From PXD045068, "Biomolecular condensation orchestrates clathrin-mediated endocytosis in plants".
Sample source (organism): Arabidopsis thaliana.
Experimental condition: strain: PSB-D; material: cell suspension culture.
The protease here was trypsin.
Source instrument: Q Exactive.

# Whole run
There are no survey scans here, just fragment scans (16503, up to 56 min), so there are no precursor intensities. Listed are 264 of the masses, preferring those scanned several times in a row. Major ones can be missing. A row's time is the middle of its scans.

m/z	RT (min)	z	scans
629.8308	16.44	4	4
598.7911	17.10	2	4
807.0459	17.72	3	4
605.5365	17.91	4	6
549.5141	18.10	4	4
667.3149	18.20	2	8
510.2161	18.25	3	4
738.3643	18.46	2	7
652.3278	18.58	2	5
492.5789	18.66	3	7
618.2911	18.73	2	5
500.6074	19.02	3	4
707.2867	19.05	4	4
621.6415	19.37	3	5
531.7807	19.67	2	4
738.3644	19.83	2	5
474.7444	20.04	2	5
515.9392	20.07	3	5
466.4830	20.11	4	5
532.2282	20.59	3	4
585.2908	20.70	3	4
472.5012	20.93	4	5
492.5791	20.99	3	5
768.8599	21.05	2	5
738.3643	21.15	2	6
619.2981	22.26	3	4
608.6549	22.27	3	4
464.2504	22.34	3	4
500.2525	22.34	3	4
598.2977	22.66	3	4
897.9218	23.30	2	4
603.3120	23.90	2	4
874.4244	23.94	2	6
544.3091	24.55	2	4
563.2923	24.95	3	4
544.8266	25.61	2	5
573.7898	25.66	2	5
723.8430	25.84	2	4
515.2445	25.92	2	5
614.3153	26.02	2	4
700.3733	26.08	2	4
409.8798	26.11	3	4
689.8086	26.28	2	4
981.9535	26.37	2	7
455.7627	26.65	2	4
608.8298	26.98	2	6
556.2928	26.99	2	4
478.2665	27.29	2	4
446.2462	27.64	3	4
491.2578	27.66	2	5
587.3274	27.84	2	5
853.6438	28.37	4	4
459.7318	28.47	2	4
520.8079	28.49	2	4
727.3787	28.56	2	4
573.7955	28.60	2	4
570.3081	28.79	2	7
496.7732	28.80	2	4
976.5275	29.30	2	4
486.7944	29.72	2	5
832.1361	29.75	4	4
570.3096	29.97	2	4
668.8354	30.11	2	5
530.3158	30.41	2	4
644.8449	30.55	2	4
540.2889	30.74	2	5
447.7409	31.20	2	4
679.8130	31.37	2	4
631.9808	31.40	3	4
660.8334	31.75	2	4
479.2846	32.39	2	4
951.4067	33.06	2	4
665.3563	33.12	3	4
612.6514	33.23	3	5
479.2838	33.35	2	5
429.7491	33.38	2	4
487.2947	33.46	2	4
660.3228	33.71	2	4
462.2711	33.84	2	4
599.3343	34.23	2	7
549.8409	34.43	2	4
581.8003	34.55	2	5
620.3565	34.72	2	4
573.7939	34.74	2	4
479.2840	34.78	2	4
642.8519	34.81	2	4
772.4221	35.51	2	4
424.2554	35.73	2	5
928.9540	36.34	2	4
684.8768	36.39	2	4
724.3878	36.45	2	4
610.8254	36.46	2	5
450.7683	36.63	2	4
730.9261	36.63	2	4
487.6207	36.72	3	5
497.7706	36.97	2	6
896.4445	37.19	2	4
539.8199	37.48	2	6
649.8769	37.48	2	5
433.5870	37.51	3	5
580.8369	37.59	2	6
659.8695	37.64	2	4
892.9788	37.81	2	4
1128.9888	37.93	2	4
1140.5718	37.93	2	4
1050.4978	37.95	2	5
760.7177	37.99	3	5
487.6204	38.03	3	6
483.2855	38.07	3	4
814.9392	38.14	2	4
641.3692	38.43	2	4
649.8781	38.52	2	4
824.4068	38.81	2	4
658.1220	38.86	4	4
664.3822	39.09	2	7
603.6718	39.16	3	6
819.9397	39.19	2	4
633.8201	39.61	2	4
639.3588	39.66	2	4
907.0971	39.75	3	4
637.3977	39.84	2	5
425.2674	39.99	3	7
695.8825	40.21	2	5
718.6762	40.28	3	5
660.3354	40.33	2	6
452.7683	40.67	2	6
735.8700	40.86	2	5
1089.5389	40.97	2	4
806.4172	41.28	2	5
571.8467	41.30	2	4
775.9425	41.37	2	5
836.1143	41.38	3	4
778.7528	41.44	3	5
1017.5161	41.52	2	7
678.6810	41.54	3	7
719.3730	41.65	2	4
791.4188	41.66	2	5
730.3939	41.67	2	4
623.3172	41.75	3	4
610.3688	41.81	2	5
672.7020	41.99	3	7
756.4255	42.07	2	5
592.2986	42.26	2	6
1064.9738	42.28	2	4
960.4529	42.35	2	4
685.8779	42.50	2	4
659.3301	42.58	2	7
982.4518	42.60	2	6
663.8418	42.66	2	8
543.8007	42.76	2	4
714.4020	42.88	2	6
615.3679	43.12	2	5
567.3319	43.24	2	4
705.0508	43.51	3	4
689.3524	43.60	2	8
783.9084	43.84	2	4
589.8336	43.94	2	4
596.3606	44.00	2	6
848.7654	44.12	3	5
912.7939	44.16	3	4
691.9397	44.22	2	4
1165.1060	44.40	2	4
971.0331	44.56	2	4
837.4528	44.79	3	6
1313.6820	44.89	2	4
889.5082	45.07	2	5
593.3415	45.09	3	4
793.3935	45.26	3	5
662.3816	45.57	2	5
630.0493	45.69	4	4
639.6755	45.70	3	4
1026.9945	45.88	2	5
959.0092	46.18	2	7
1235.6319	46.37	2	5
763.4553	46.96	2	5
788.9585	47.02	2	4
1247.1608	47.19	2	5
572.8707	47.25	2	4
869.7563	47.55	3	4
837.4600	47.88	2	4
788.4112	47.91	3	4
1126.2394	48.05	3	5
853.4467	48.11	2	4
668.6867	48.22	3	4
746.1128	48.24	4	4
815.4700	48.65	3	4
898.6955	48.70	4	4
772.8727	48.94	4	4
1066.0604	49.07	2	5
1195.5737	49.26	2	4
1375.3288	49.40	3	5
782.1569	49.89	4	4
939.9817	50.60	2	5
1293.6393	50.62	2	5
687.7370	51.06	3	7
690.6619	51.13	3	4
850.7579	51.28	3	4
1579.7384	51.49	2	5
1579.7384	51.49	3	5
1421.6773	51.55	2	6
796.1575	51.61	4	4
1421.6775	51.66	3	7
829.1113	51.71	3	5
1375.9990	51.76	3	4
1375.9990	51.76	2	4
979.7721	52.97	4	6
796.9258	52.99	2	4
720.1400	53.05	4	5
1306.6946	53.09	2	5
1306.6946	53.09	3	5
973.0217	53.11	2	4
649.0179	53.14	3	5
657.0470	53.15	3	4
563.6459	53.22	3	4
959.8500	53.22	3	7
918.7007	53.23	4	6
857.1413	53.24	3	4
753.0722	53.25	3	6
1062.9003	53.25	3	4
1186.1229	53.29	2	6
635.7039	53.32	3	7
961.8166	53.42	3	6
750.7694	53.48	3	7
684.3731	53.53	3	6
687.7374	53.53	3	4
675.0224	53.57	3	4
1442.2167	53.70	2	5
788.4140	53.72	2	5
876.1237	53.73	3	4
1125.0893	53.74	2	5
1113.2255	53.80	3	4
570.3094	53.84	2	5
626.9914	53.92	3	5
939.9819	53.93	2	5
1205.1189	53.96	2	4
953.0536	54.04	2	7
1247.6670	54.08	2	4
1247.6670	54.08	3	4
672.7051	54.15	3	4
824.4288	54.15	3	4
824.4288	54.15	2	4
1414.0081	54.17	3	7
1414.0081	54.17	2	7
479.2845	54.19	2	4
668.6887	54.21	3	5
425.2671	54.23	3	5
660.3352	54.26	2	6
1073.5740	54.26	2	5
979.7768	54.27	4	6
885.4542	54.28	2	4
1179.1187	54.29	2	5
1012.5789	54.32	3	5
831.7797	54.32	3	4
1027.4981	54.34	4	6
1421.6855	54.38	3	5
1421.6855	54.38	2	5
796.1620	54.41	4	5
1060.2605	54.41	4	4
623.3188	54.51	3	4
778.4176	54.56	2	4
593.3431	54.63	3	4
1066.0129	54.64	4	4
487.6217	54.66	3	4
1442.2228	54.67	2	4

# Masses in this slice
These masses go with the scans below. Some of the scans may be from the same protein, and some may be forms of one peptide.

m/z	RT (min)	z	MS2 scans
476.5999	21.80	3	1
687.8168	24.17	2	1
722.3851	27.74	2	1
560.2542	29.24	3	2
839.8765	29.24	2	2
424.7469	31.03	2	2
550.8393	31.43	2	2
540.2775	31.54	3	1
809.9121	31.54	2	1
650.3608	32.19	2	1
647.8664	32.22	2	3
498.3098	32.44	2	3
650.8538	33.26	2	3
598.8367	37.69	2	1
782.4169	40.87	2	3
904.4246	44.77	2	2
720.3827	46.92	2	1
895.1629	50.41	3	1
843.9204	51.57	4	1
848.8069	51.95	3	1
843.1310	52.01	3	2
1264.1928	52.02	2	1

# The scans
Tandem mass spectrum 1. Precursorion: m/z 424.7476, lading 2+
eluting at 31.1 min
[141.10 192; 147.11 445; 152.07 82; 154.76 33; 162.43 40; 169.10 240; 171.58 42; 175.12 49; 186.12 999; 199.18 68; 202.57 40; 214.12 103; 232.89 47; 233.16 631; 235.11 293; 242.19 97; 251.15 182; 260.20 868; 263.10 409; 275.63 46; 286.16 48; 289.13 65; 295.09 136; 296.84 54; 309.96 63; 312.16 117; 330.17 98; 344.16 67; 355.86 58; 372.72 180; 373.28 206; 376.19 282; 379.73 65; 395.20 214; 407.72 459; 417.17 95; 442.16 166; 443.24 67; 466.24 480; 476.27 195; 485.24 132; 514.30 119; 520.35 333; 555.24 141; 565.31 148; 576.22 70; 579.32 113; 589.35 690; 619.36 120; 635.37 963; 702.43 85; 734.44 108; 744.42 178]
Peak assignments:
- y1, 147.11
- a2, 186.12
- b2, 214.12
- y2-H2O, 242.19
- y2, 260.20
- y3, 373.28
- int(DFI), 376.19
- y4, 520.35
- y5, 635.37
- y6, 734.44
Putative IDs:
  NVDFILK [high, 99%]
Source protein: hypothetical protein (AXX17_At5g56720, A0A178UDG0)

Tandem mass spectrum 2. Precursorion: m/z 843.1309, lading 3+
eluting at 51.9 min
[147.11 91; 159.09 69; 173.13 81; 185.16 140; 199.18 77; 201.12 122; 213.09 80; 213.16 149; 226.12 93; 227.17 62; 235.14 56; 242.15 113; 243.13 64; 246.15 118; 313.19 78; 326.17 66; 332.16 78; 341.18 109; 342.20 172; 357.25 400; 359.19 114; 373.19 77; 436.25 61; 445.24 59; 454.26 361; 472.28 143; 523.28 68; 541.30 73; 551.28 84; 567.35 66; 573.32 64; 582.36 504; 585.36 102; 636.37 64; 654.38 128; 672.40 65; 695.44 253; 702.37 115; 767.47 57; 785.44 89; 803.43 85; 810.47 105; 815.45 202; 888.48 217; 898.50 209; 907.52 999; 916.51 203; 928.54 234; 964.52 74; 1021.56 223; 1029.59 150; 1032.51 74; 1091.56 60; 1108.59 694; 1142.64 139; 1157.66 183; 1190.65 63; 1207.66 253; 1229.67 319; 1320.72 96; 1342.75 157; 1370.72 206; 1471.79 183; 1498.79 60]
Peak assignments:
- y1, 147.11
- a2, 173.13
- int(LL-CO), 199.18
- b2, 201.12
- int(PD), 213.09
- int(PQ), 226.12
- int(LL), 227.17
- int(IQ), 242.15
- int(PDL), 326.17
- int(SLM), 332.16
- b4-H2O, 341.18
- y3, 357.25
- b4, 359.19
- int(MIQ), 373.19
- int(LPQP), 436.25
- int(LSLM), 445.24
- y8(2+), 454.26
- b5, 472.28
- int(PDLPQ), 551.28
- b6-H2O, 567.35
- y5, 582.36
- b6, 585.36
- b7-H2O, 654.38
- y6, 695.44
- b8-H2O, 767.47
- y7, 810.47
- b9-H2O, 898.50
- y8, 907.52
- b9, 916.51
- y9, 1021.56
- b10, 1029.59
- y10-NH3, 1091.56
- y10, 1108.59
- b11, 1157.66
- y11-NH3, 1190.65
- y11, 1207.66
- b12, 1320.72
- y12, 1370.72
- y13, 1498.79
Putative IDs:
  ISGTLLSLMIQYVSNPDLPQPLK [high, 99%]
Source protein: hypothetical protein (AXX17_At5g56720, A0A178UDG0)

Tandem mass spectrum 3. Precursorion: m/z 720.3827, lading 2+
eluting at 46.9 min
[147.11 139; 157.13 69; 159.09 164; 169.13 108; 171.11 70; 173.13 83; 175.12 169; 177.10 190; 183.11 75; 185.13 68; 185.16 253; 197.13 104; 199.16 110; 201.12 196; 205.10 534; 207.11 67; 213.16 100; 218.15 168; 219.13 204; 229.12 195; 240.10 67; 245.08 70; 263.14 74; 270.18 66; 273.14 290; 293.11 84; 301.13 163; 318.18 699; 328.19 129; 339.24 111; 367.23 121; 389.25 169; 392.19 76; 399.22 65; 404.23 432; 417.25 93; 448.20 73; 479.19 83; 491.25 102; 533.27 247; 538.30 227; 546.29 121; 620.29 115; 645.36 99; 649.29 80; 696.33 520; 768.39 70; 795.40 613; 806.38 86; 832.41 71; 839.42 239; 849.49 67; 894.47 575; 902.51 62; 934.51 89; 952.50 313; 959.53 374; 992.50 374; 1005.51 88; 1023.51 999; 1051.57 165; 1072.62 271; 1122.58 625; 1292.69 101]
Peak assignments:
- y1, 147.11
- Imm-W, 159.09
- int(GL), 171.11
- a2, 177.10
- int(LV-CO), 185.16
- y2-NH3, 201.12
- b2, 205.10
- int(LV), 213.16
- y2, 218.15
- int(VE), 229.12
- int(VY), 263.14
- int(GLV), 270.18
- int(YE), 293.11
- b3, 318.18
- int(VEV), 328.19
- a4, 389.25
- int(GLVE), 399.22
- y3, 404.23
- b4, 417.25
- int(YEW), 479.19
- int(EVVY), 491.25
- y4, 533.27
- b5, 546.29
- b6, 645.36
- y5, 696.33
- y6, 795.40
- y7, 894.47
- y8, 1023.51
- y9, 1122.58
- y11, 1292.69
Putative IDs:
  FGLVEVVYEWAK [high, 99%]
Source protein: DExH-box ATP-dependent RNA helicase DExH11 (SKI2, F4JAA5)

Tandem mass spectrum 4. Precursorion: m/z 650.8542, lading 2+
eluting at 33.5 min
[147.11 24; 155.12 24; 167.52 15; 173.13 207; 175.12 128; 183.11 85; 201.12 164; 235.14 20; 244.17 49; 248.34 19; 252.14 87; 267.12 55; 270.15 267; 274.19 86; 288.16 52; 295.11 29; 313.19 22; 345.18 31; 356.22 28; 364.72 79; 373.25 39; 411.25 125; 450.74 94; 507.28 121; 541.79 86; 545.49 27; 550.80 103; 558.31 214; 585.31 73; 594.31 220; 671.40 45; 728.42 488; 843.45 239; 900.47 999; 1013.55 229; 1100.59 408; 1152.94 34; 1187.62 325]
Peak assignments:
- a2, 173.13
- y1, 175.12
- b2-H2O, 183.11
- b2, 201.12
- b3-H2O, 270.15
- y2, 274.19
- b3, 288.16
- int(SSLG), 345.18
- y6(2+), 364.72
- y3, 411.25
- y8(2+), 450.74
- y9(2+), 507.28
- y10-H2O(2+), 541.79
- y10(2+), 550.80
- y4, 558.31
- y11-H2O(2+), 585.31
- y11(2+), 594.31
- y5, 671.40
- y6, 728.42
- y7, 843.45
- y8, 900.47
- y9, 1013.55
- y10, 1100.59
- y11, 1187.62
Putative IDs:
  ISSLGN[+0.9840]GLFHVR [high, 99%]
Source protein: hypothetical protein (AXX17_At5g56720, A0A178UDG0)

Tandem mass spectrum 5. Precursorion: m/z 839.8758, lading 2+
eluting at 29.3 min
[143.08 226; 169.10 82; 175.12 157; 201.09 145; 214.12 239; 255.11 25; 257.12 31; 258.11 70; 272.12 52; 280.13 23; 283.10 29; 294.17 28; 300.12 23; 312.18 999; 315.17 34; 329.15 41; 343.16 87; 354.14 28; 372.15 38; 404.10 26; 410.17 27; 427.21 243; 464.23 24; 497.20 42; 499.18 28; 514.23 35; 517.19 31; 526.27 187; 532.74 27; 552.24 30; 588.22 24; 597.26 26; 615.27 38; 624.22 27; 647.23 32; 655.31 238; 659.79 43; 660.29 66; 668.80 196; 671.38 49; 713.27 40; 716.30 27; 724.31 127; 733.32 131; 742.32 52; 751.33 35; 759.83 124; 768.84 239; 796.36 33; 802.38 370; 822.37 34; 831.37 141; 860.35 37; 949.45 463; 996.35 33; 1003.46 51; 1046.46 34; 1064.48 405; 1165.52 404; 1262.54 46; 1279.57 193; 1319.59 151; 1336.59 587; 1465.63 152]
Peak assignments:
- b2, 143.08
- y1, 175.12
- int(AE), 201.09
- b3, 214.12
- int(AEG), 258.11
- int(AAE), 272.12
- y2-H2O, 294.17
- y2, 312.18
- a4, 315.17
- int(AAEG), 329.15
- b4, 343.16
- int(AEGN), 372.15
- y3-NH3, 410.17
- y3, 427.21
- b6-NH3, 497.20
- b6, 514.23
- y4, 526.27
- y8(2+), 532.74
- b7-H2O, 597.26
- b7, 615.27
- y5, 655.31
- y11-H2O(2+), 659.79
- y11-NH3(2+), 660.29
- y11(2+), 668.80
- b8-NH3, 713.27
- y12-H2O(2+), 724.31
- y12(2+), 733.32
- y13-H2O(2+), 759.83
- y13(2+), 768.84
- y6, 802.38
- parent-NH3(2+), 831.37
- y7, 949.45
- y8-H2O, 1046.46
- y8, 1064.48
- y9, 1165.52
- y10-NH3, 1262.54
- y10, 1279.57
- y11, 1336.59
- y12, 1465.63
Putative IDs:
  AAAEGNTDFFEVDHR [high, 99%]
Source protein: hypothetical protein (AXX17_At5g56720, A0A178UDG0)

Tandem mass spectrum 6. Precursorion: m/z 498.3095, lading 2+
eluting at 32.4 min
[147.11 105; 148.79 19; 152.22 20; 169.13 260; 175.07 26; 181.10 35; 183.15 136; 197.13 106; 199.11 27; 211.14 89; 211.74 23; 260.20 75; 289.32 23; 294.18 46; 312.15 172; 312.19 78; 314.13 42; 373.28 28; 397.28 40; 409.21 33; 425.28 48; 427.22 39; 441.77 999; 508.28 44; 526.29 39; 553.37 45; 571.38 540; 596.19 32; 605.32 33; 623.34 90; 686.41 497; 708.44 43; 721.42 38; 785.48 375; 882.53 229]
Peak assignments:
- y1, 147.11
- int(PV-CO), 169.13
- int(PT-H2O), 181.10
- a2, 183.15
- int(PV), 197.13
- int(PT), 199.11
- b2, 211.14
- y2, 260.20
- int(PTL-H2O), 294.18
- int(PVD), 312.15
- int(PTL), 312.19
- int(DPT), 314.13
- y3, 373.28
- int(PVDP), 409.21
- int(DPTL), 427.22
- y8(2+), 441.77
- y5-H2O, 553.37
- y5, 571.38
- b6, 623.34
- y6, 686.41
- y7, 785.48
- y8, 882.53
Putative IDs:
  LPVDPTLLK [high, 99%]
Source protein: hypothetical protein (AXX17_At5g56720, A0A178UDG0)

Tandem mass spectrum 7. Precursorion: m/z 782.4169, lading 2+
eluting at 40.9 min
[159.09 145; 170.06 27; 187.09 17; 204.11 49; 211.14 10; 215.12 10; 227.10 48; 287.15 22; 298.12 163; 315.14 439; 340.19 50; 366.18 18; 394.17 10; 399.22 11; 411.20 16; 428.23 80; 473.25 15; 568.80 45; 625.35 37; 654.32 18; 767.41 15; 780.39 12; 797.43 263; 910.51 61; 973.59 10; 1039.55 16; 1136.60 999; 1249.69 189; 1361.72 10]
Peak assignments:
- Imm-W, 159.09
- int(IP), 211.14
- int(PE), 227.10
- a2, 287.15
- b2-NH3, 298.12
- b2, 315.14
- int(IPE), 340.19
- y8(2+), 399.22
- b3-NH3, 411.20
- b3, 428.23
- y5, 473.25
- y11(2+), 568.80
- y12(2+), 625.35
- b5, 654.32
- b6, 767.41
- y8-NH3, 780.39
- y8, 797.43
- y9, 910.51
- y10, 1039.55
- y11, 1136.60
- y12, 1249.69
Putative IDs:
  WQIPEIPLNGSPGR [fairly high, 90%]
Source protein: hypothetical protein (AXX17_At5g56720, A0A178UDG0)

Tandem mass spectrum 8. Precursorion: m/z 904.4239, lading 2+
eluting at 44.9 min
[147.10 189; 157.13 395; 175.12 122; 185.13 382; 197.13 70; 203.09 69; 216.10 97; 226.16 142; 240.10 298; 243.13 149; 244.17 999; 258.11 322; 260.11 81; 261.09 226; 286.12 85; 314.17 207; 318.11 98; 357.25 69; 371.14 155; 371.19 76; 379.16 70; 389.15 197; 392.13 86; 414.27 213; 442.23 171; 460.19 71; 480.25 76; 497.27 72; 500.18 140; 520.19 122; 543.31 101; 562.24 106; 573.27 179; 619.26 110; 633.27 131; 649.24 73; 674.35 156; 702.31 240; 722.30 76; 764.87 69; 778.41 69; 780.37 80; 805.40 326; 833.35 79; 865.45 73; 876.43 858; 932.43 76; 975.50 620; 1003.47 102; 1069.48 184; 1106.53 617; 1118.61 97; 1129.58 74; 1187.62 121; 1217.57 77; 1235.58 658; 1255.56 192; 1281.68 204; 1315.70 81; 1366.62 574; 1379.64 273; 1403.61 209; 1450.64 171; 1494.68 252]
Peak assignments:
- a2, 157.13
- b2, 185.13
- int(AM), 203.09
- y2-H2O, 226.16
- int(EQ-H2O), 240.10
- int(IE), 243.13
- y2, 244.17
- int(EQ), 258.11
- int(QM), 260.11
- int(ME), 261.09
- b3, 314.17
- int(MEG), 318.11
- y3, 357.25
- int(EQM-H2O), 371.14
- int(EQM), 389.15
- int(MEM), 392.13
- y4, 414.27
- b4, 442.23
- int(QMEM), 520.19
- y5, 543.31
- b5, 573.27
- y6, 674.35
- b6, 702.31
- y7, 805.40
- b7, 833.35
- y8, 876.43
- b8, 932.43
- y9, 975.50
- b9, 1003.47
- y10, 1106.53
- y11-H2O, 1217.57
- y11, 1235.58
- y12, 1366.62
- y13, 1494.68
Putative IDs:
  AIEQMEMVAMMEGIPK [high, 99%]
Source protein: Mutator-like transposase (A0MEZ6)

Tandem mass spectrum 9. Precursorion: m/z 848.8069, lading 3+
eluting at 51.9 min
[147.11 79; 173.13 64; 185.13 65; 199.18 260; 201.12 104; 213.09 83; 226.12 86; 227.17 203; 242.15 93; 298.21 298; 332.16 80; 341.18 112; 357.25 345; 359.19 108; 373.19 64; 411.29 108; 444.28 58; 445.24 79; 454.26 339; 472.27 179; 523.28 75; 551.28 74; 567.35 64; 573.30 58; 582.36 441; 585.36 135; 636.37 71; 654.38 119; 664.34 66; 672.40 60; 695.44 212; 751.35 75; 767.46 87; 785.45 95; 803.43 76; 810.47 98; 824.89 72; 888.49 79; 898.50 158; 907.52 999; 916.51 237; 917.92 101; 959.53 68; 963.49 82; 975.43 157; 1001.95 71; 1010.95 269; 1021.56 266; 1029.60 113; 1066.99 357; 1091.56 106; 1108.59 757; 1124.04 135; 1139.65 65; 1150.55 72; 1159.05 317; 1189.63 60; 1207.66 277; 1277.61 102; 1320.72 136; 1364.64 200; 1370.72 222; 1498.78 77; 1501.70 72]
Peak assignments:
- y1, 147.11
- a2, 173.13
- int(LL-CO), 199.18
- b2, 201.12
- int(PD), 213.09
- int(PQ), 226.12
- int(LL), 227.17
- int(IQ), 242.15
- b4-H2O, 341.18
- y3, 357.25
- b4, 359.19
- a5, 444.28
- y8(2+), 454.26
- b5, 472.27
- int(PDLPQ), 551.28
- b6-H2O, 567.35
- y5, 582.36
- b6, 585.36
- b7-H2O, 654.38
- b7, 672.40
- y6, 695.44
- b8-H2O, 767.46
- y7, 810.47
- y8, 907.52
- y9, 1021.56
- y10-NH3, 1091.56
- y10, 1108.59
- y11, 1207.66
- y12, 1370.72
- y13, 1498.78
Putative IDs:
  ISGTLLSLM[+15.9949]IQYVSNPDLPQPLK picked at isotope +1 [fairly high, 90%]
Source protein: hypothetical protein (AXX17_At5g56720, A0A178UDG0)

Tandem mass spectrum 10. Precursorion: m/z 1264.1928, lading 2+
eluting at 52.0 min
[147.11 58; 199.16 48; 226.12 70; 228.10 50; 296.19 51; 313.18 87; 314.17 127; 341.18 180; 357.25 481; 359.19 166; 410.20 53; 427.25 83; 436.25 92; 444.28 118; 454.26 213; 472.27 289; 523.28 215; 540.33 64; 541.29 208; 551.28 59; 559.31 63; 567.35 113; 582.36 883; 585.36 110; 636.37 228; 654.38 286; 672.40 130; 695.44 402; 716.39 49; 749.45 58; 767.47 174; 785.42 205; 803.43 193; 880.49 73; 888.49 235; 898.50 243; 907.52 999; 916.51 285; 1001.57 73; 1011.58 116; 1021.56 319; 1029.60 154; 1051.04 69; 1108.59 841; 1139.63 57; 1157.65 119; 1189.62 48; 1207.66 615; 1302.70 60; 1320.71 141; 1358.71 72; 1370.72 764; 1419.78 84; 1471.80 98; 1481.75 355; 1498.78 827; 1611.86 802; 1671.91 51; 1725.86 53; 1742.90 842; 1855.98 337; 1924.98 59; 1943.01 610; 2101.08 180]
Same neutral mass as scan 2, at another charge and at about the same time. Recurring here: that scan's y5, y6, y8, y9, y10, y11, y12 and y13.
Peak assignments:
- y1, 147.11
- int(PQ), 226.12
- b4-H2O, 341.18
- y3, 357.25
- b4, 359.19
- int(LPQP), 436.25
- a5, 444.28
- b5-H2O, 454.26
- b5, 472.27
- int(PDLPQ), 551.28
- b6-H2O, 567.35
- y5, 582.36
- b6, 585.36
- b7-H2O, 654.38
- y6, 695.44
- b8-H2O, 767.47
- b9-H2O, 898.50
- y8, 907.52
- b9, 916.51
- b10-H2O, 1011.58
- y9, 1021.56
- b10, 1029.60
- y10, 1108.59
- b11-H2O, 1139.63
- b11, 1157.65
- y11, 1207.66
- b12-H2O, 1302.70
- b12, 1320.71
- y12, 1370.72
- b13, 1419.78
- y13-NH3, 1481.75
- y13, 1498.78
- y14, 1611.86
- y15, 1742.90
- y16, 1855.98
- y17, 1943.01
Putative IDs:
  ISGTLLSLMIQYVSNPDLPQPLK [high, 99%]
Source protein: hypothetical protein (AXX17_At5g56720, A0A178UDG0)
Further peaks fit a co-eluting peptide: VVNIPNSMTVLDELLPISIEMAK, 2+, precursor 1263.68. Ions: b3 313.18, y8 888.49, y12 1358.71, y13 1471.80, y15 1671.91, y19 2101.08

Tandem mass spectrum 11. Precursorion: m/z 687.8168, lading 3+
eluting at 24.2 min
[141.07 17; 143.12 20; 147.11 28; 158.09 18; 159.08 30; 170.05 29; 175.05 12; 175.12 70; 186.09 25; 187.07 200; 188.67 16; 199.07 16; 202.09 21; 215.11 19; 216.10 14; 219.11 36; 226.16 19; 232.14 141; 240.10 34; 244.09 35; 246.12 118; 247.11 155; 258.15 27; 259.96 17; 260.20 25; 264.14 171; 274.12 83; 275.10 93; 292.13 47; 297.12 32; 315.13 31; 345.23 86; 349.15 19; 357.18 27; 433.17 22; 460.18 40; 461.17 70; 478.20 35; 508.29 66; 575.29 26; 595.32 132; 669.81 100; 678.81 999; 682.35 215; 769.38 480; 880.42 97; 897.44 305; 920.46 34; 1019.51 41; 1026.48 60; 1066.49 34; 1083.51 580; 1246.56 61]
Peak assignments: no ion series assigned
Putative IDs: unidentified
Seems to contain ions of: QYGEQSSSYLGR, 2+, precursor 687.82. Ions: y1 175.12, y2 232.14, b2 292.13, y3 345.23, b3 349.15, b4 478.20, y4 508.29, y5 595.32, y6 682.35, y7 769.38, y8 897.44, y9 1026.48, y10 1083.51, y11 1246.56

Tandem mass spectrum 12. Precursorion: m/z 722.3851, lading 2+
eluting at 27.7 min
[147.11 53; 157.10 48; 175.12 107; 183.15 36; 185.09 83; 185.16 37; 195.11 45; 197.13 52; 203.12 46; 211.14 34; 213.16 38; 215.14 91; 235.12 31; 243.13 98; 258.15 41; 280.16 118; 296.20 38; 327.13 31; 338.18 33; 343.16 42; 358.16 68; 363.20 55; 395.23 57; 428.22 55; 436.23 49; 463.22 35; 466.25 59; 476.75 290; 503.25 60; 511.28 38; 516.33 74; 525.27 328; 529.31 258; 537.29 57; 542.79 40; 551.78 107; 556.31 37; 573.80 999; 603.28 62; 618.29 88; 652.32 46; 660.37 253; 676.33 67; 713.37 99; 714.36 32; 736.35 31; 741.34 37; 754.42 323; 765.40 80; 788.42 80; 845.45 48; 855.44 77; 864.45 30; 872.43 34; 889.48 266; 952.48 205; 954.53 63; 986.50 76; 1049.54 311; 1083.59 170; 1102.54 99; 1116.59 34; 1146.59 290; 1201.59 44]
Peak assignments:
- a2, 157.10
- y1, 175.12
- int(PL-CO), 183.15
- b2, 185.09
- int(PP), 195.11
- int(PV), 197.13
- int(PL), 211.14
- int(VAS), 258.15
- b3-H2O, 280.16
- int(PND), 327.13
- b4, 395.23
- y8(2+), 428.22
- y9(2+), 476.75
- y10(2+), 525.27
- y5, 529.31
- y11(2+), 573.80
- int(PPPPND), 618.29
- y8, 855.44
- y9, 952.48
- y10, 1049.54
- y11, 1146.59
Putative IDs:
  SPLPPPPNDPVASR [high, 99%]
Source protein: Uncharacterized protein At1g03900 (At1g03900, Q681Q7)
Further peaks fit a co-eluting peptide: LGASNITQPSLSTR, 2+, precursor 722.89. Ions: y3 363.20, b6 556.31, y6 660.37, y8 889.48

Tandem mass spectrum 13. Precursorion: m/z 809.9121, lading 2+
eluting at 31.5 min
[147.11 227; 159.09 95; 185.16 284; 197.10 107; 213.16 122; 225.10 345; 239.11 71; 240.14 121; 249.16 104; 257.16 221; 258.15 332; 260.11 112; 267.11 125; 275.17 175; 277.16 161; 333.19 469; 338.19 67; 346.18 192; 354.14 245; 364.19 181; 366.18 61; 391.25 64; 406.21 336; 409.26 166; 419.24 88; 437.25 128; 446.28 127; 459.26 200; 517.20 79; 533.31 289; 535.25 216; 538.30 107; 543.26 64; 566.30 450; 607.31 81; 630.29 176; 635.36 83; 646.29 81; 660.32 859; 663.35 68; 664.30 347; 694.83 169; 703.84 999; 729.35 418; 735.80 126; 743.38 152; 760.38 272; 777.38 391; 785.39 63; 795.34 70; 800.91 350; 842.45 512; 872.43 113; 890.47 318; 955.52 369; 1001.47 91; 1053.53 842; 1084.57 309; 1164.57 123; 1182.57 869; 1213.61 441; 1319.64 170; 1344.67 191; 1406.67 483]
Peak assignments:
- y1, 147.11
- a2, 185.16
- int(SH-CO), 197.10
- b2, 213.16
- int(SH), 225.10
- int(HE-CO), 239.11
- int(YL-CO), 249.16
- y2-H2O, 257.16
- y2-NH3, 258.15
- int(MQ), 260.11
- int(HE), 267.11
- y2, 275.17
- int(YL), 277.16
- int(LSH), 338.19
- int(SHE), 354.14
- y3, 406.21
- a4, 409.26
- b4-H2O, 419.24
- b4, 437.25
- y4, 535.25
- a5, 538.30
- b5, 566.30
- b10(2+), 607.31
- y5-H2O, 646.29
- y10(2+), 660.32
- y5, 664.30
- y11-H2O(2+), 694.83
- y11(2+), 703.84
- b6, 729.35
- y12(2+), 760.38
- y6, 777.38
- parent-H2O(2+), 800.91
- b7, 842.45
- y7, 890.47
- b8, 955.52
- y8, 1053.53
- b9, 1084.57
- y9-H2O, 1164.57
- y9, 1182.57
- b10, 1213.61
- y10, 1319.64
- b11, 1344.67
- y11, 1406.67
Putative IDs:
  VLSHEYLIEEMQK [high, 99%]
Source protein: Mutator-like transposase (A0MEZ6)

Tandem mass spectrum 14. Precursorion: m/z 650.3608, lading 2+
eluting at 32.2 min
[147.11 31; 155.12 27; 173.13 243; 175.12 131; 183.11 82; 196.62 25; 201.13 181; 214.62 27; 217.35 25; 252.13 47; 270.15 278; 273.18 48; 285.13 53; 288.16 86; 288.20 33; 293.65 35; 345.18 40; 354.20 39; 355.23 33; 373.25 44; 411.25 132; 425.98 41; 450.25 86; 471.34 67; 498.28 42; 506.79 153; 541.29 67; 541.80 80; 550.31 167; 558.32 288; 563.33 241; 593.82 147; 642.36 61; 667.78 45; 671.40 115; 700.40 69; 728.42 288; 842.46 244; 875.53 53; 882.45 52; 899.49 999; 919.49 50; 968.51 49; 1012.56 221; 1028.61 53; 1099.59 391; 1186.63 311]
Against scan 4, this peptide measures about 0.99 Da lighter. Shared peaks include that scan's b2, b3, y1, y3, y4, y5 and y6. Moved by the same mass, divided by the ion's charge: scan 4's y7 to 842.46, y8 to 899.49, y8(2+) to 450.25, y9 to 1012.56, y9(2+) to 506.79.
Peak assignments:
- a2, 173.13
- y1, 175.12
- b2-H2O, 183.11
- b2, 201.13
- b3-H2O, 270.15
- int(FH), 285.13
- b3, 288.16
- int(SSLG), 345.18
- y3, 411.25
- y8(2+), 450.25
- y9-NH3(2+), 498.28
- y9(2+), 506.79
- y4-NH3, 541.29
- y10-NH3(2+), 541.80
- y10(2+), 550.31
- y4, 558.32
- y11(2+), 593.82
- y5, 671.40
- y6, 728.42
- y7, 842.46
- y8-NH3, 882.45
- y8, 899.49
- y9, 1012.56
- y10, 1099.59
- y11, 1186.63
Putative IDs:
  ISSLGNGLFHVR [high, 99%]
Source protein: hypothetical protein (AXX17_At5g56720, A0A178UDG0)

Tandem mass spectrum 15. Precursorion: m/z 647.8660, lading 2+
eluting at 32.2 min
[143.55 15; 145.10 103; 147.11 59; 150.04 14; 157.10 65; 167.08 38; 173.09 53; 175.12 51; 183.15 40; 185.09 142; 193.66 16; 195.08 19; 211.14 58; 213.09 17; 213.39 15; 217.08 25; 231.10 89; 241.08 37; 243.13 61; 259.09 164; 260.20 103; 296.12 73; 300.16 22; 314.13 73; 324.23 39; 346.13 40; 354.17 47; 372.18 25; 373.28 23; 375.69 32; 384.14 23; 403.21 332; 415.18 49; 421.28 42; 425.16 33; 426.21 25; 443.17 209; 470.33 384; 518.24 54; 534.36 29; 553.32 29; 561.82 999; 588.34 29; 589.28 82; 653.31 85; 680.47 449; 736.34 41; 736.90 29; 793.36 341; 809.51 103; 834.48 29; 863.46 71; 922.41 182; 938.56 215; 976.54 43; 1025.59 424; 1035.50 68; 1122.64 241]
Peak assignments:
- a2, 145.10
- y1, 147.11
- int(PS-CO), 157.10
- int(PS-H2O), 167.08
- b2, 173.09
- int(PI-CO), 183.15
- int(PS), 185.09
- int(PI), 211.14
- int(SE), 217.08
- int(EE-CO), 231.10
- int(EE-H2O), 241.08
- int(EE), 259.09
- y2, 260.20
- int(PSE-H2O), 296.12
- int(PSE), 314.13
- int(IPI), 324.23
- int(SEE), 346.13
- y3, 373.28
- int(PIPI), 421.28
- int(PSEE), 443.17
- y4, 470.33
- int(PIPIL), 534.36
- y10(2+), 561.82
- y11-H2O(2+), 588.34
- int(PSEEPI), 653.31
- y6, 680.47
- y7, 809.51
- y8, 938.56
- y9, 1025.59
- y10, 1122.64
Putative IDs:
  TAPSEEPIPILK [high, 99%]
Source protein: hypothetical protein (AXX17_At5g56720, A0A178UDG0)

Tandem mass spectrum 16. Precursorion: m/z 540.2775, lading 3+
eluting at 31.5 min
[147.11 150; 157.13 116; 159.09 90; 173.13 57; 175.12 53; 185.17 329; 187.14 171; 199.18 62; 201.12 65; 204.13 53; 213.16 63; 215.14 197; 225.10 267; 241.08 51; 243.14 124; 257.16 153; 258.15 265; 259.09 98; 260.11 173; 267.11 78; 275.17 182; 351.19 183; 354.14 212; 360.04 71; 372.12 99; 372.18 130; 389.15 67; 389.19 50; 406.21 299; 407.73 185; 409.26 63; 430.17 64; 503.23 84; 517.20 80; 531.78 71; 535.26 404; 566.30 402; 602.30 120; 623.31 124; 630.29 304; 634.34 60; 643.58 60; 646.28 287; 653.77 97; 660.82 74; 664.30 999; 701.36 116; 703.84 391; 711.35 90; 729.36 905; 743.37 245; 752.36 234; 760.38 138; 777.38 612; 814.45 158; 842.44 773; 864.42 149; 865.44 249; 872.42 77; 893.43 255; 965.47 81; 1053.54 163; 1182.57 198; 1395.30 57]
The same neutral mass as scan 13, at another charge and at about the same time. Shared peaks include that scan's y3, y4, y5, y6, y8, y9, y11(2+) and y12(2+).
Peak assignments:
- y1, 147.11
- int(LS-CO), 173.13
- a2, 185.17
- int(LS), 201.12
- b2, 213.16
- int(IE-CO), 215.14
- int(SH), 225.10
- int(EE-H2O), 241.08
- int(IE), 243.14
- y2-H2O, 257.16
- y2-NH3, 258.15
- int(EE), 259.09
- int(MQ), 260.11
- int(HE), 267.11
- y2, 275.17
- int(SHE), 354.14
- int(IEE), 372.18
- y6(2+), 389.19
- y3, 406.21
- int(HEY), 430.17
- int(SHEY), 517.20
- y4, 535.26
- b5, 566.30
- y5-H2O, 646.28
- y5, 664.30
- a6, 701.36
- y11(2+), 703.84
- b6-H2O, 711.35
- b6, 729.36
- y12(2+), 760.38
- y6, 777.38
- a7, 814.45
- b7, 842.44
- y8, 1053.54
- y9, 1182.57
Putative IDs:
  VLSHEYLIEEMQK [high, 99%]
Source protein: Mutator-like transposase (A0MEZ6)

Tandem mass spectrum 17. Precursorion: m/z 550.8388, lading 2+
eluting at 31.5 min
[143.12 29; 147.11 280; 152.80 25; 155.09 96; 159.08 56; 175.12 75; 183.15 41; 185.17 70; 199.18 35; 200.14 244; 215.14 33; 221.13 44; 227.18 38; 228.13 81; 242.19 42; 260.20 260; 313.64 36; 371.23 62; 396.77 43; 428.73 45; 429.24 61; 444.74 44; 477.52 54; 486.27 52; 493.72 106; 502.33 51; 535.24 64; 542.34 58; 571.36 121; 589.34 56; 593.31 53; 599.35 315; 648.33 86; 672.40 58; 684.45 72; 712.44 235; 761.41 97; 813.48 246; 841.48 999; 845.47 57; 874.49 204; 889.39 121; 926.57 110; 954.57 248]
Peak assignments:
- y1, 147.11
- a2, 199.18
- b2, 227.18
- y2-H2O, 242.19
- y2, 260.20
- y3-H2O, 371.23
- y7-NH3(2+), 429.24
- int(LRSE), 486.27
- y4, 502.33
- a5, 571.36
- b5, 599.35
- b6, 712.44
- a7, 813.48
- b7, 841.48
- a8, 926.57
- b8, 954.57
Putative IDs:
  ILRSEIEIK [high, 98%]
Source protein: Uncharacterized protein (AN1_LOCUS18518, A0A654FQE5)

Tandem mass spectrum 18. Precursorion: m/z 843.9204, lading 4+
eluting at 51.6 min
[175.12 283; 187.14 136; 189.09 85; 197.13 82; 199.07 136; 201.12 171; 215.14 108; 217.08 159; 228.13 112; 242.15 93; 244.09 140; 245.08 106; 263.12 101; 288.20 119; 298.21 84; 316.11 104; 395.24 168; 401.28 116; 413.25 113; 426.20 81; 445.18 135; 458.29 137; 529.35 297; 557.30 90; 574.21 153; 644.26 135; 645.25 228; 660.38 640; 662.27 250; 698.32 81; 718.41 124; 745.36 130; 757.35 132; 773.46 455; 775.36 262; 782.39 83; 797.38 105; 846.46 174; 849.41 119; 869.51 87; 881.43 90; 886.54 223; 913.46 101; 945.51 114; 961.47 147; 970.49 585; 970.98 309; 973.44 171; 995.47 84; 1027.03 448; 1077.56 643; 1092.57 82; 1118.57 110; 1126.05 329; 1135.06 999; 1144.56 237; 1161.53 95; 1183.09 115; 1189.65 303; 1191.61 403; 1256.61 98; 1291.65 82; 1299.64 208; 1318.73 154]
Peak assignments:
- y1, 175.12
- int(TL-CO), 187.14
- int(ST), 189.09
- int(TL-H2O), 197.13
- int(SE-H2O), 199.07
- int(IS), 201.12
- int(TL), 215.14
- int(SE), 217.08
- int(LN), 228.13
- int(QL), 242.15
- int(NE), 244.09
- int(DE), 245.08
- y2, 288.20
- int(DEA), 316.11
- y3, 401.28
- y4, 529.35
- b5-NH3, 574.21
- b6-H2O, 644.26
- b6-NH3, 645.25
- y5, 660.38
- b6, 662.27
- b7-H2O, 757.35
- y6, 773.46
- b7, 775.36
- y7-NH3, 869.51
- y7, 886.54
- y15(2+), 913.46
- y16-H2O(2+), 961.47
- y16(2+), 970.49
- b9-H2O, 973.44
- y17(2+), 1027.03
- y18(2+), 1077.56
- y19-H2O(2+), 1126.05
- y19(2+), 1135.06
- y20-NH3(2+), 1183.09
- y10, 1189.65
- y20(2+), 1191.61
- y22(2+), 1299.64
Putative IDs:
  QAFDEAISELDTLNEESYKDSTLIMQLLR [high, 99%]
Source protein: phosphoenolpyruvate carboxylase (AT9943_LOCUS9249, A0A7G2EJX0)

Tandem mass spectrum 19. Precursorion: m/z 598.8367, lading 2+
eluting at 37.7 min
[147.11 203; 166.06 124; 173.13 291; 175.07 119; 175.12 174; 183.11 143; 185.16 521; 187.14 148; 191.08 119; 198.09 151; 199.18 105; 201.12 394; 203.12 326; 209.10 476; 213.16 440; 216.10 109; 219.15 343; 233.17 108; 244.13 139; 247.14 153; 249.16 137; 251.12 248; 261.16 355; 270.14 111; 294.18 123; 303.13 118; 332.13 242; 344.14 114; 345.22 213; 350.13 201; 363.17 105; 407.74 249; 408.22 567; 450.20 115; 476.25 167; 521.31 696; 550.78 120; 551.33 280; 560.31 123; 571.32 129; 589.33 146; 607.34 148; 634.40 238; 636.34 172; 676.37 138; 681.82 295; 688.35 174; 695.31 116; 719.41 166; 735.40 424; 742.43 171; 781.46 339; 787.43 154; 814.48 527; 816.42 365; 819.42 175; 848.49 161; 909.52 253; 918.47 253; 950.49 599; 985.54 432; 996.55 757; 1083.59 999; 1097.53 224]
Peak assignments:
- y1, 147.11
- a2, 173.13
- b2-H2O, 183.11
- int(SGA-H2O), 198.09
- b2, 201.12
- int(SGA), 216.10
- y2-NH3, 244.13
- y2, 261.16
- b3-H2O, 270.14
- int(SSGA), 303.13
- int(SGAF), 363.17
- y3, 408.22
- y4, 521.31
- y5, 634.40
- b7, 676.37
- y6, 781.46
- y8, 909.52
- y9, 996.55
- y10, 1083.59
Putative IDs:
  ISSGAFLLFNK [high, 99%]
Source protein: hypothetical protein (AT9943_LOCUS9979, A0A7G2EF85)
Further peaks fit a co-eluting peptide: DSFLVDGVAFK, 2+, precursor 599.31. Ions: y2 294.18, b3 350.13, y6 636.34, y7 735.40, y8 848.49

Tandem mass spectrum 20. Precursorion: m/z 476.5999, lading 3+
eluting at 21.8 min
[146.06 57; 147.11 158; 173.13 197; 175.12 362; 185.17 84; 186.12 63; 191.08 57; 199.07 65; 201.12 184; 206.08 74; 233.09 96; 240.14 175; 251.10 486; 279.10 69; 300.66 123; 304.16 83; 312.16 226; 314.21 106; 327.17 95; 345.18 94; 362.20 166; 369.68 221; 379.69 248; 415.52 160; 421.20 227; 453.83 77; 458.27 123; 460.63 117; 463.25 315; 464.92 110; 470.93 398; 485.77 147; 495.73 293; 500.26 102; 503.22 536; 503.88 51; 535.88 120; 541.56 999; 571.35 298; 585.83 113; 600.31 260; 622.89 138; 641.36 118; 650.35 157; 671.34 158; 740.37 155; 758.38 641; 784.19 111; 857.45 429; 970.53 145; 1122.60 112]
Peak assignments:
- y1, 147.11
- int(SI-CO), 173.13
- y2-H2O, 186.12
- int(SI), 201.12
- b2-H2O, 240.14
- y6(2+), 300.66
- int(SIL), 314.21
- b3-H2O, 327.17
- b3, 345.18
- y4, 362.20
- y8(2+), 379.69
- b4, 458.27
- y5, 463.25
- parent-NH3(3+), 470.93
- y10(2+), 485.77
- b5, 571.35
- y12(2+), 585.83
- y6, 600.31
- y13(2+), 650.35
- y8-H2O, 740.37
- y8, 758.38
- y9, 857.45
- y10, 970.53
Putative IDs:
  KESILVSAHTSAGK [high, 99%]
Source protein: DExH-box ATP-dependent RNA helicase DExH10 (HEN2, Q9ZVW2)

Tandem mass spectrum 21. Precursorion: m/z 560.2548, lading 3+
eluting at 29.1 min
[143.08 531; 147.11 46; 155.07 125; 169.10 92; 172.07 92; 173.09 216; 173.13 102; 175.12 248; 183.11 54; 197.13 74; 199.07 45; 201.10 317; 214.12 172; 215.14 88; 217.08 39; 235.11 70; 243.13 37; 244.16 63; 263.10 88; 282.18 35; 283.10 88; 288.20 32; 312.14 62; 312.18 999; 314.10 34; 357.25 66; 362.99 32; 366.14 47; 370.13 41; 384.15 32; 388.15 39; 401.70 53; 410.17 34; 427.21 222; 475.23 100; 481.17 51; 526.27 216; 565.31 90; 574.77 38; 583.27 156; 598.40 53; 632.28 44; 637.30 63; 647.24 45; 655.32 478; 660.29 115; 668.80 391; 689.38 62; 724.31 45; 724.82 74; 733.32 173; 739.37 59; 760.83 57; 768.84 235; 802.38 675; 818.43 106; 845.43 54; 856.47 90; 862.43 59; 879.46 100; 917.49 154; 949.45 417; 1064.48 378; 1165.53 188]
Same neutral mass as scan 5, at another charge and at about the same time. Shared peaks include that scan's y5, y6, y7, y8, y9, y11(2+), y12(2+) and y13(2+).
Peak assignments:
- b2, 143.08
- int(GN), 172.07
- y1, 175.12
- int(TD-H2O), 199.07
- b3, 214.12
- int(TD), 217.08
- int(DF-CO), 235.11
- int(DF), 263.10
- y2, 312.18
- int(GNTD), 388.15
- y6(2+), 401.70
- int(DFF), 410.17
- y3, 427.21
- y7(2+), 475.23
- y4, 526.27
- y9(2+), 583.27
- y5-H2O, 637.30
- y5, 655.32
- y11-NH3(2+), 660.29
- y11(2+), 668.80
- y12-H2O(2+), 724.31
- y12-H2O(2+) iso1, 724.82
- y12(2+), 733.32
- y13(2+), 768.84
- y6, 802.38
- y7, 949.45
- y8, 1064.48
- y9, 1165.53
Putative IDs:
  AAAEGNTDFFEVDHR [high, 99%]
Source protein: hypothetical protein (AXX17_At5g56720, A0A178UDG0)

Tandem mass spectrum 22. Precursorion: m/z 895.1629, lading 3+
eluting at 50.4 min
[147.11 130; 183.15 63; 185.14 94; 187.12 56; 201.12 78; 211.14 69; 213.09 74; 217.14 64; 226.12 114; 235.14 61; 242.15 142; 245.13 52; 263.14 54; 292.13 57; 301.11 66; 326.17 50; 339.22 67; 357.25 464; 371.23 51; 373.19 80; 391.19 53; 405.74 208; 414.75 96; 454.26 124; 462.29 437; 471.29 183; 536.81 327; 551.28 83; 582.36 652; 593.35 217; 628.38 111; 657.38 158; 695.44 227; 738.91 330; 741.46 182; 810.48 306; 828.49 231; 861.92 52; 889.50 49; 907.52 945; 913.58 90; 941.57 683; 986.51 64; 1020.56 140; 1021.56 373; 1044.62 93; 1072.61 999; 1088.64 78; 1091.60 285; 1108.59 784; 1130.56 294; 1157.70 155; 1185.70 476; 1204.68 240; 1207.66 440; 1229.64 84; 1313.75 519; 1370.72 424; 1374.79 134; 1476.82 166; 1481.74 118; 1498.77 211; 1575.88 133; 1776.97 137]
Against scan 10, this peptide measures about 156.10 Da heavier. Recurring here: that scan's y5, y6, y8, y9, y10, y11, y12 and y13. Shifted by that mass: that scan's b5 to 628.38 (b6 here), b6 to 741.46 (b7 here), b9 to 1072.61 (b10 here), b10 to 1185.70 (b11 here), b11 to 1313.75 (b12 here).
Peak assignments:
- y1, 147.11
- int(LP-CO), 183.15
- int(IS), 201.12
- int(LP), 211.14
- int(PD), 213.09
- int(LM-CO), 217.14
- int(PQ), 226.12
- int(YV-CO), 235.14
- int(IQ), 242.15
- int(LM), 245.13
- int(YV), 263.14
- int(QY), 292.13
- int(PDL), 326.17
- y3, 357.25
- b7(2+), 371.23
- int(MIQ), 373.19
- int(QYV), 391.19
- b8(2+), 414.75
- y8(2+), 454.26
- b9-H2O(2+), 462.29
- b9(2+), 471.29
- b10(2+), 536.81
- int(PDLPQ), 551.28
- y5, 582.36
- b11(2+), 593.35
- b6, 628.38
- b12(2+), 657.38
- y6, 695.44
- b13(2+), 738.91
- b7, 741.46
- b8, 828.49
- y8, 907.52
- a9, 913.58
- b9, 941.57
- b18-NH3(2+), 986.51
- y9, 1021.56
- a10, 1044.62
- b10, 1072.61
- y10, 1108.59
- a11, 1157.70
- b11, 1185.70
- y11, 1207.66
- b12, 1313.75
- y12, 1370.72
- b13, 1476.82
- y13-NH3, 1481.74
- y13, 1498.77
- b14, 1575.88
- b16, 1776.97
Putative IDs:
  RISGTLLSLMIQYVSNPDLPQPLK [high, 99%]
Source protein: hypothetical protein (AXX17_At5g56720, A0A178UDG0)

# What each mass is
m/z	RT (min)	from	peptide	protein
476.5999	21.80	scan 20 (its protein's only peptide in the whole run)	KESILVSAHTSAGK	HEN2 (rests on one peptide)
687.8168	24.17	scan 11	unlabelled	-
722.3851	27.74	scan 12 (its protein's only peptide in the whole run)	SPLPPPPNDPVASR	At1g03900 (rests on one peptide)
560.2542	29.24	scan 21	AAAEGNTDFFEVDHR	hypothetical protein (A0A178UDG0)
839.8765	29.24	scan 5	AAAEGNTDFFEVDHR	hypothetical protein (A0A178UDG0)
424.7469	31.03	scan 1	NVDFILK	hypothetical protein (A0A178UDG0)
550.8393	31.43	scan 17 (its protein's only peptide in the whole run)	ILRSEIEIK	Uncharacterized protein (A0A654FQE5) (rests on one peptide)
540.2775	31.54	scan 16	VLSHEYLIEEMQK	Mutator-like transposase (A0MEZ6)
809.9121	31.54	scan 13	VLSHEYLIEEMQK	Mutator-like transposase (A0MEZ6)
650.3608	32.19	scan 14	ISSLGNGLFHVR	hypothetical protein (A0A178UDG0)
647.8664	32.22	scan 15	TAPSEEPIPILK	hypothetical protein (A0A178UDG0)
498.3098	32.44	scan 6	LPVDPTLLK	hypothetical protein (A0A178UDG0)
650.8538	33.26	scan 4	ISSLGN[+0.9840]GLFHVR	hypothetical protein (A0A178UDG0)
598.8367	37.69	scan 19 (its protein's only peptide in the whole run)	ISSGAFLLFNK	hypothetical protein (A0A7G2EF85) (rests on one peptide)
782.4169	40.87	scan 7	WQIPEIPLNGSPGR	hypothetical protein (A0A178UDG0)
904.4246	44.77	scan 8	AIEQMEMVAMMEGIPK	Mutator-like transposase (A0MEZ6)
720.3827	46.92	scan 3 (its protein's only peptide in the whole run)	FGLVEVVYEWAK	SKI2 (rests on one peptide)
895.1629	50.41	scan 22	RISGTLLSLMIQYVSNPDLPQPLK	hypothetical protein (A0A178UDG0)
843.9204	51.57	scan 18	QAFDEAISELDTLNEESYKDSTLIMQLLR	phosphoenolpyruvate carboxylase (A0A7G2EJX0)
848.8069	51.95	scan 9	ISGTLLSLM[+15.9949]IQYVSNPDLPQPLK picked at isotope +1	hypothetical protein (A0A178UDG0)
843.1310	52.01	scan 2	ISGTLLSLMIQYVSNPDLPQPLK	hypothetical protein (A0A178UDG0)
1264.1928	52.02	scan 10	ISGTLLSLMIQYVSNPDLPQPLK	hypothetical protein (A0A178UDG0)

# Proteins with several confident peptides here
- Scans 1, 2, 4, 5, 6, 7, 9, 10, 14, 15, 21 and 22: 8 peptides of hypothetical protein (AXX17_At5g56720, A0A178UDG0). These scans cover residues 474-497, 516-555, 571-584 and 623-637 of its 646 residues.
- Scans 8, 13 and 16: 2 peptides of Mutator-like transposase (A0MEZ6). These scans cover residues 20-35 and 95-107 of its 133 residues.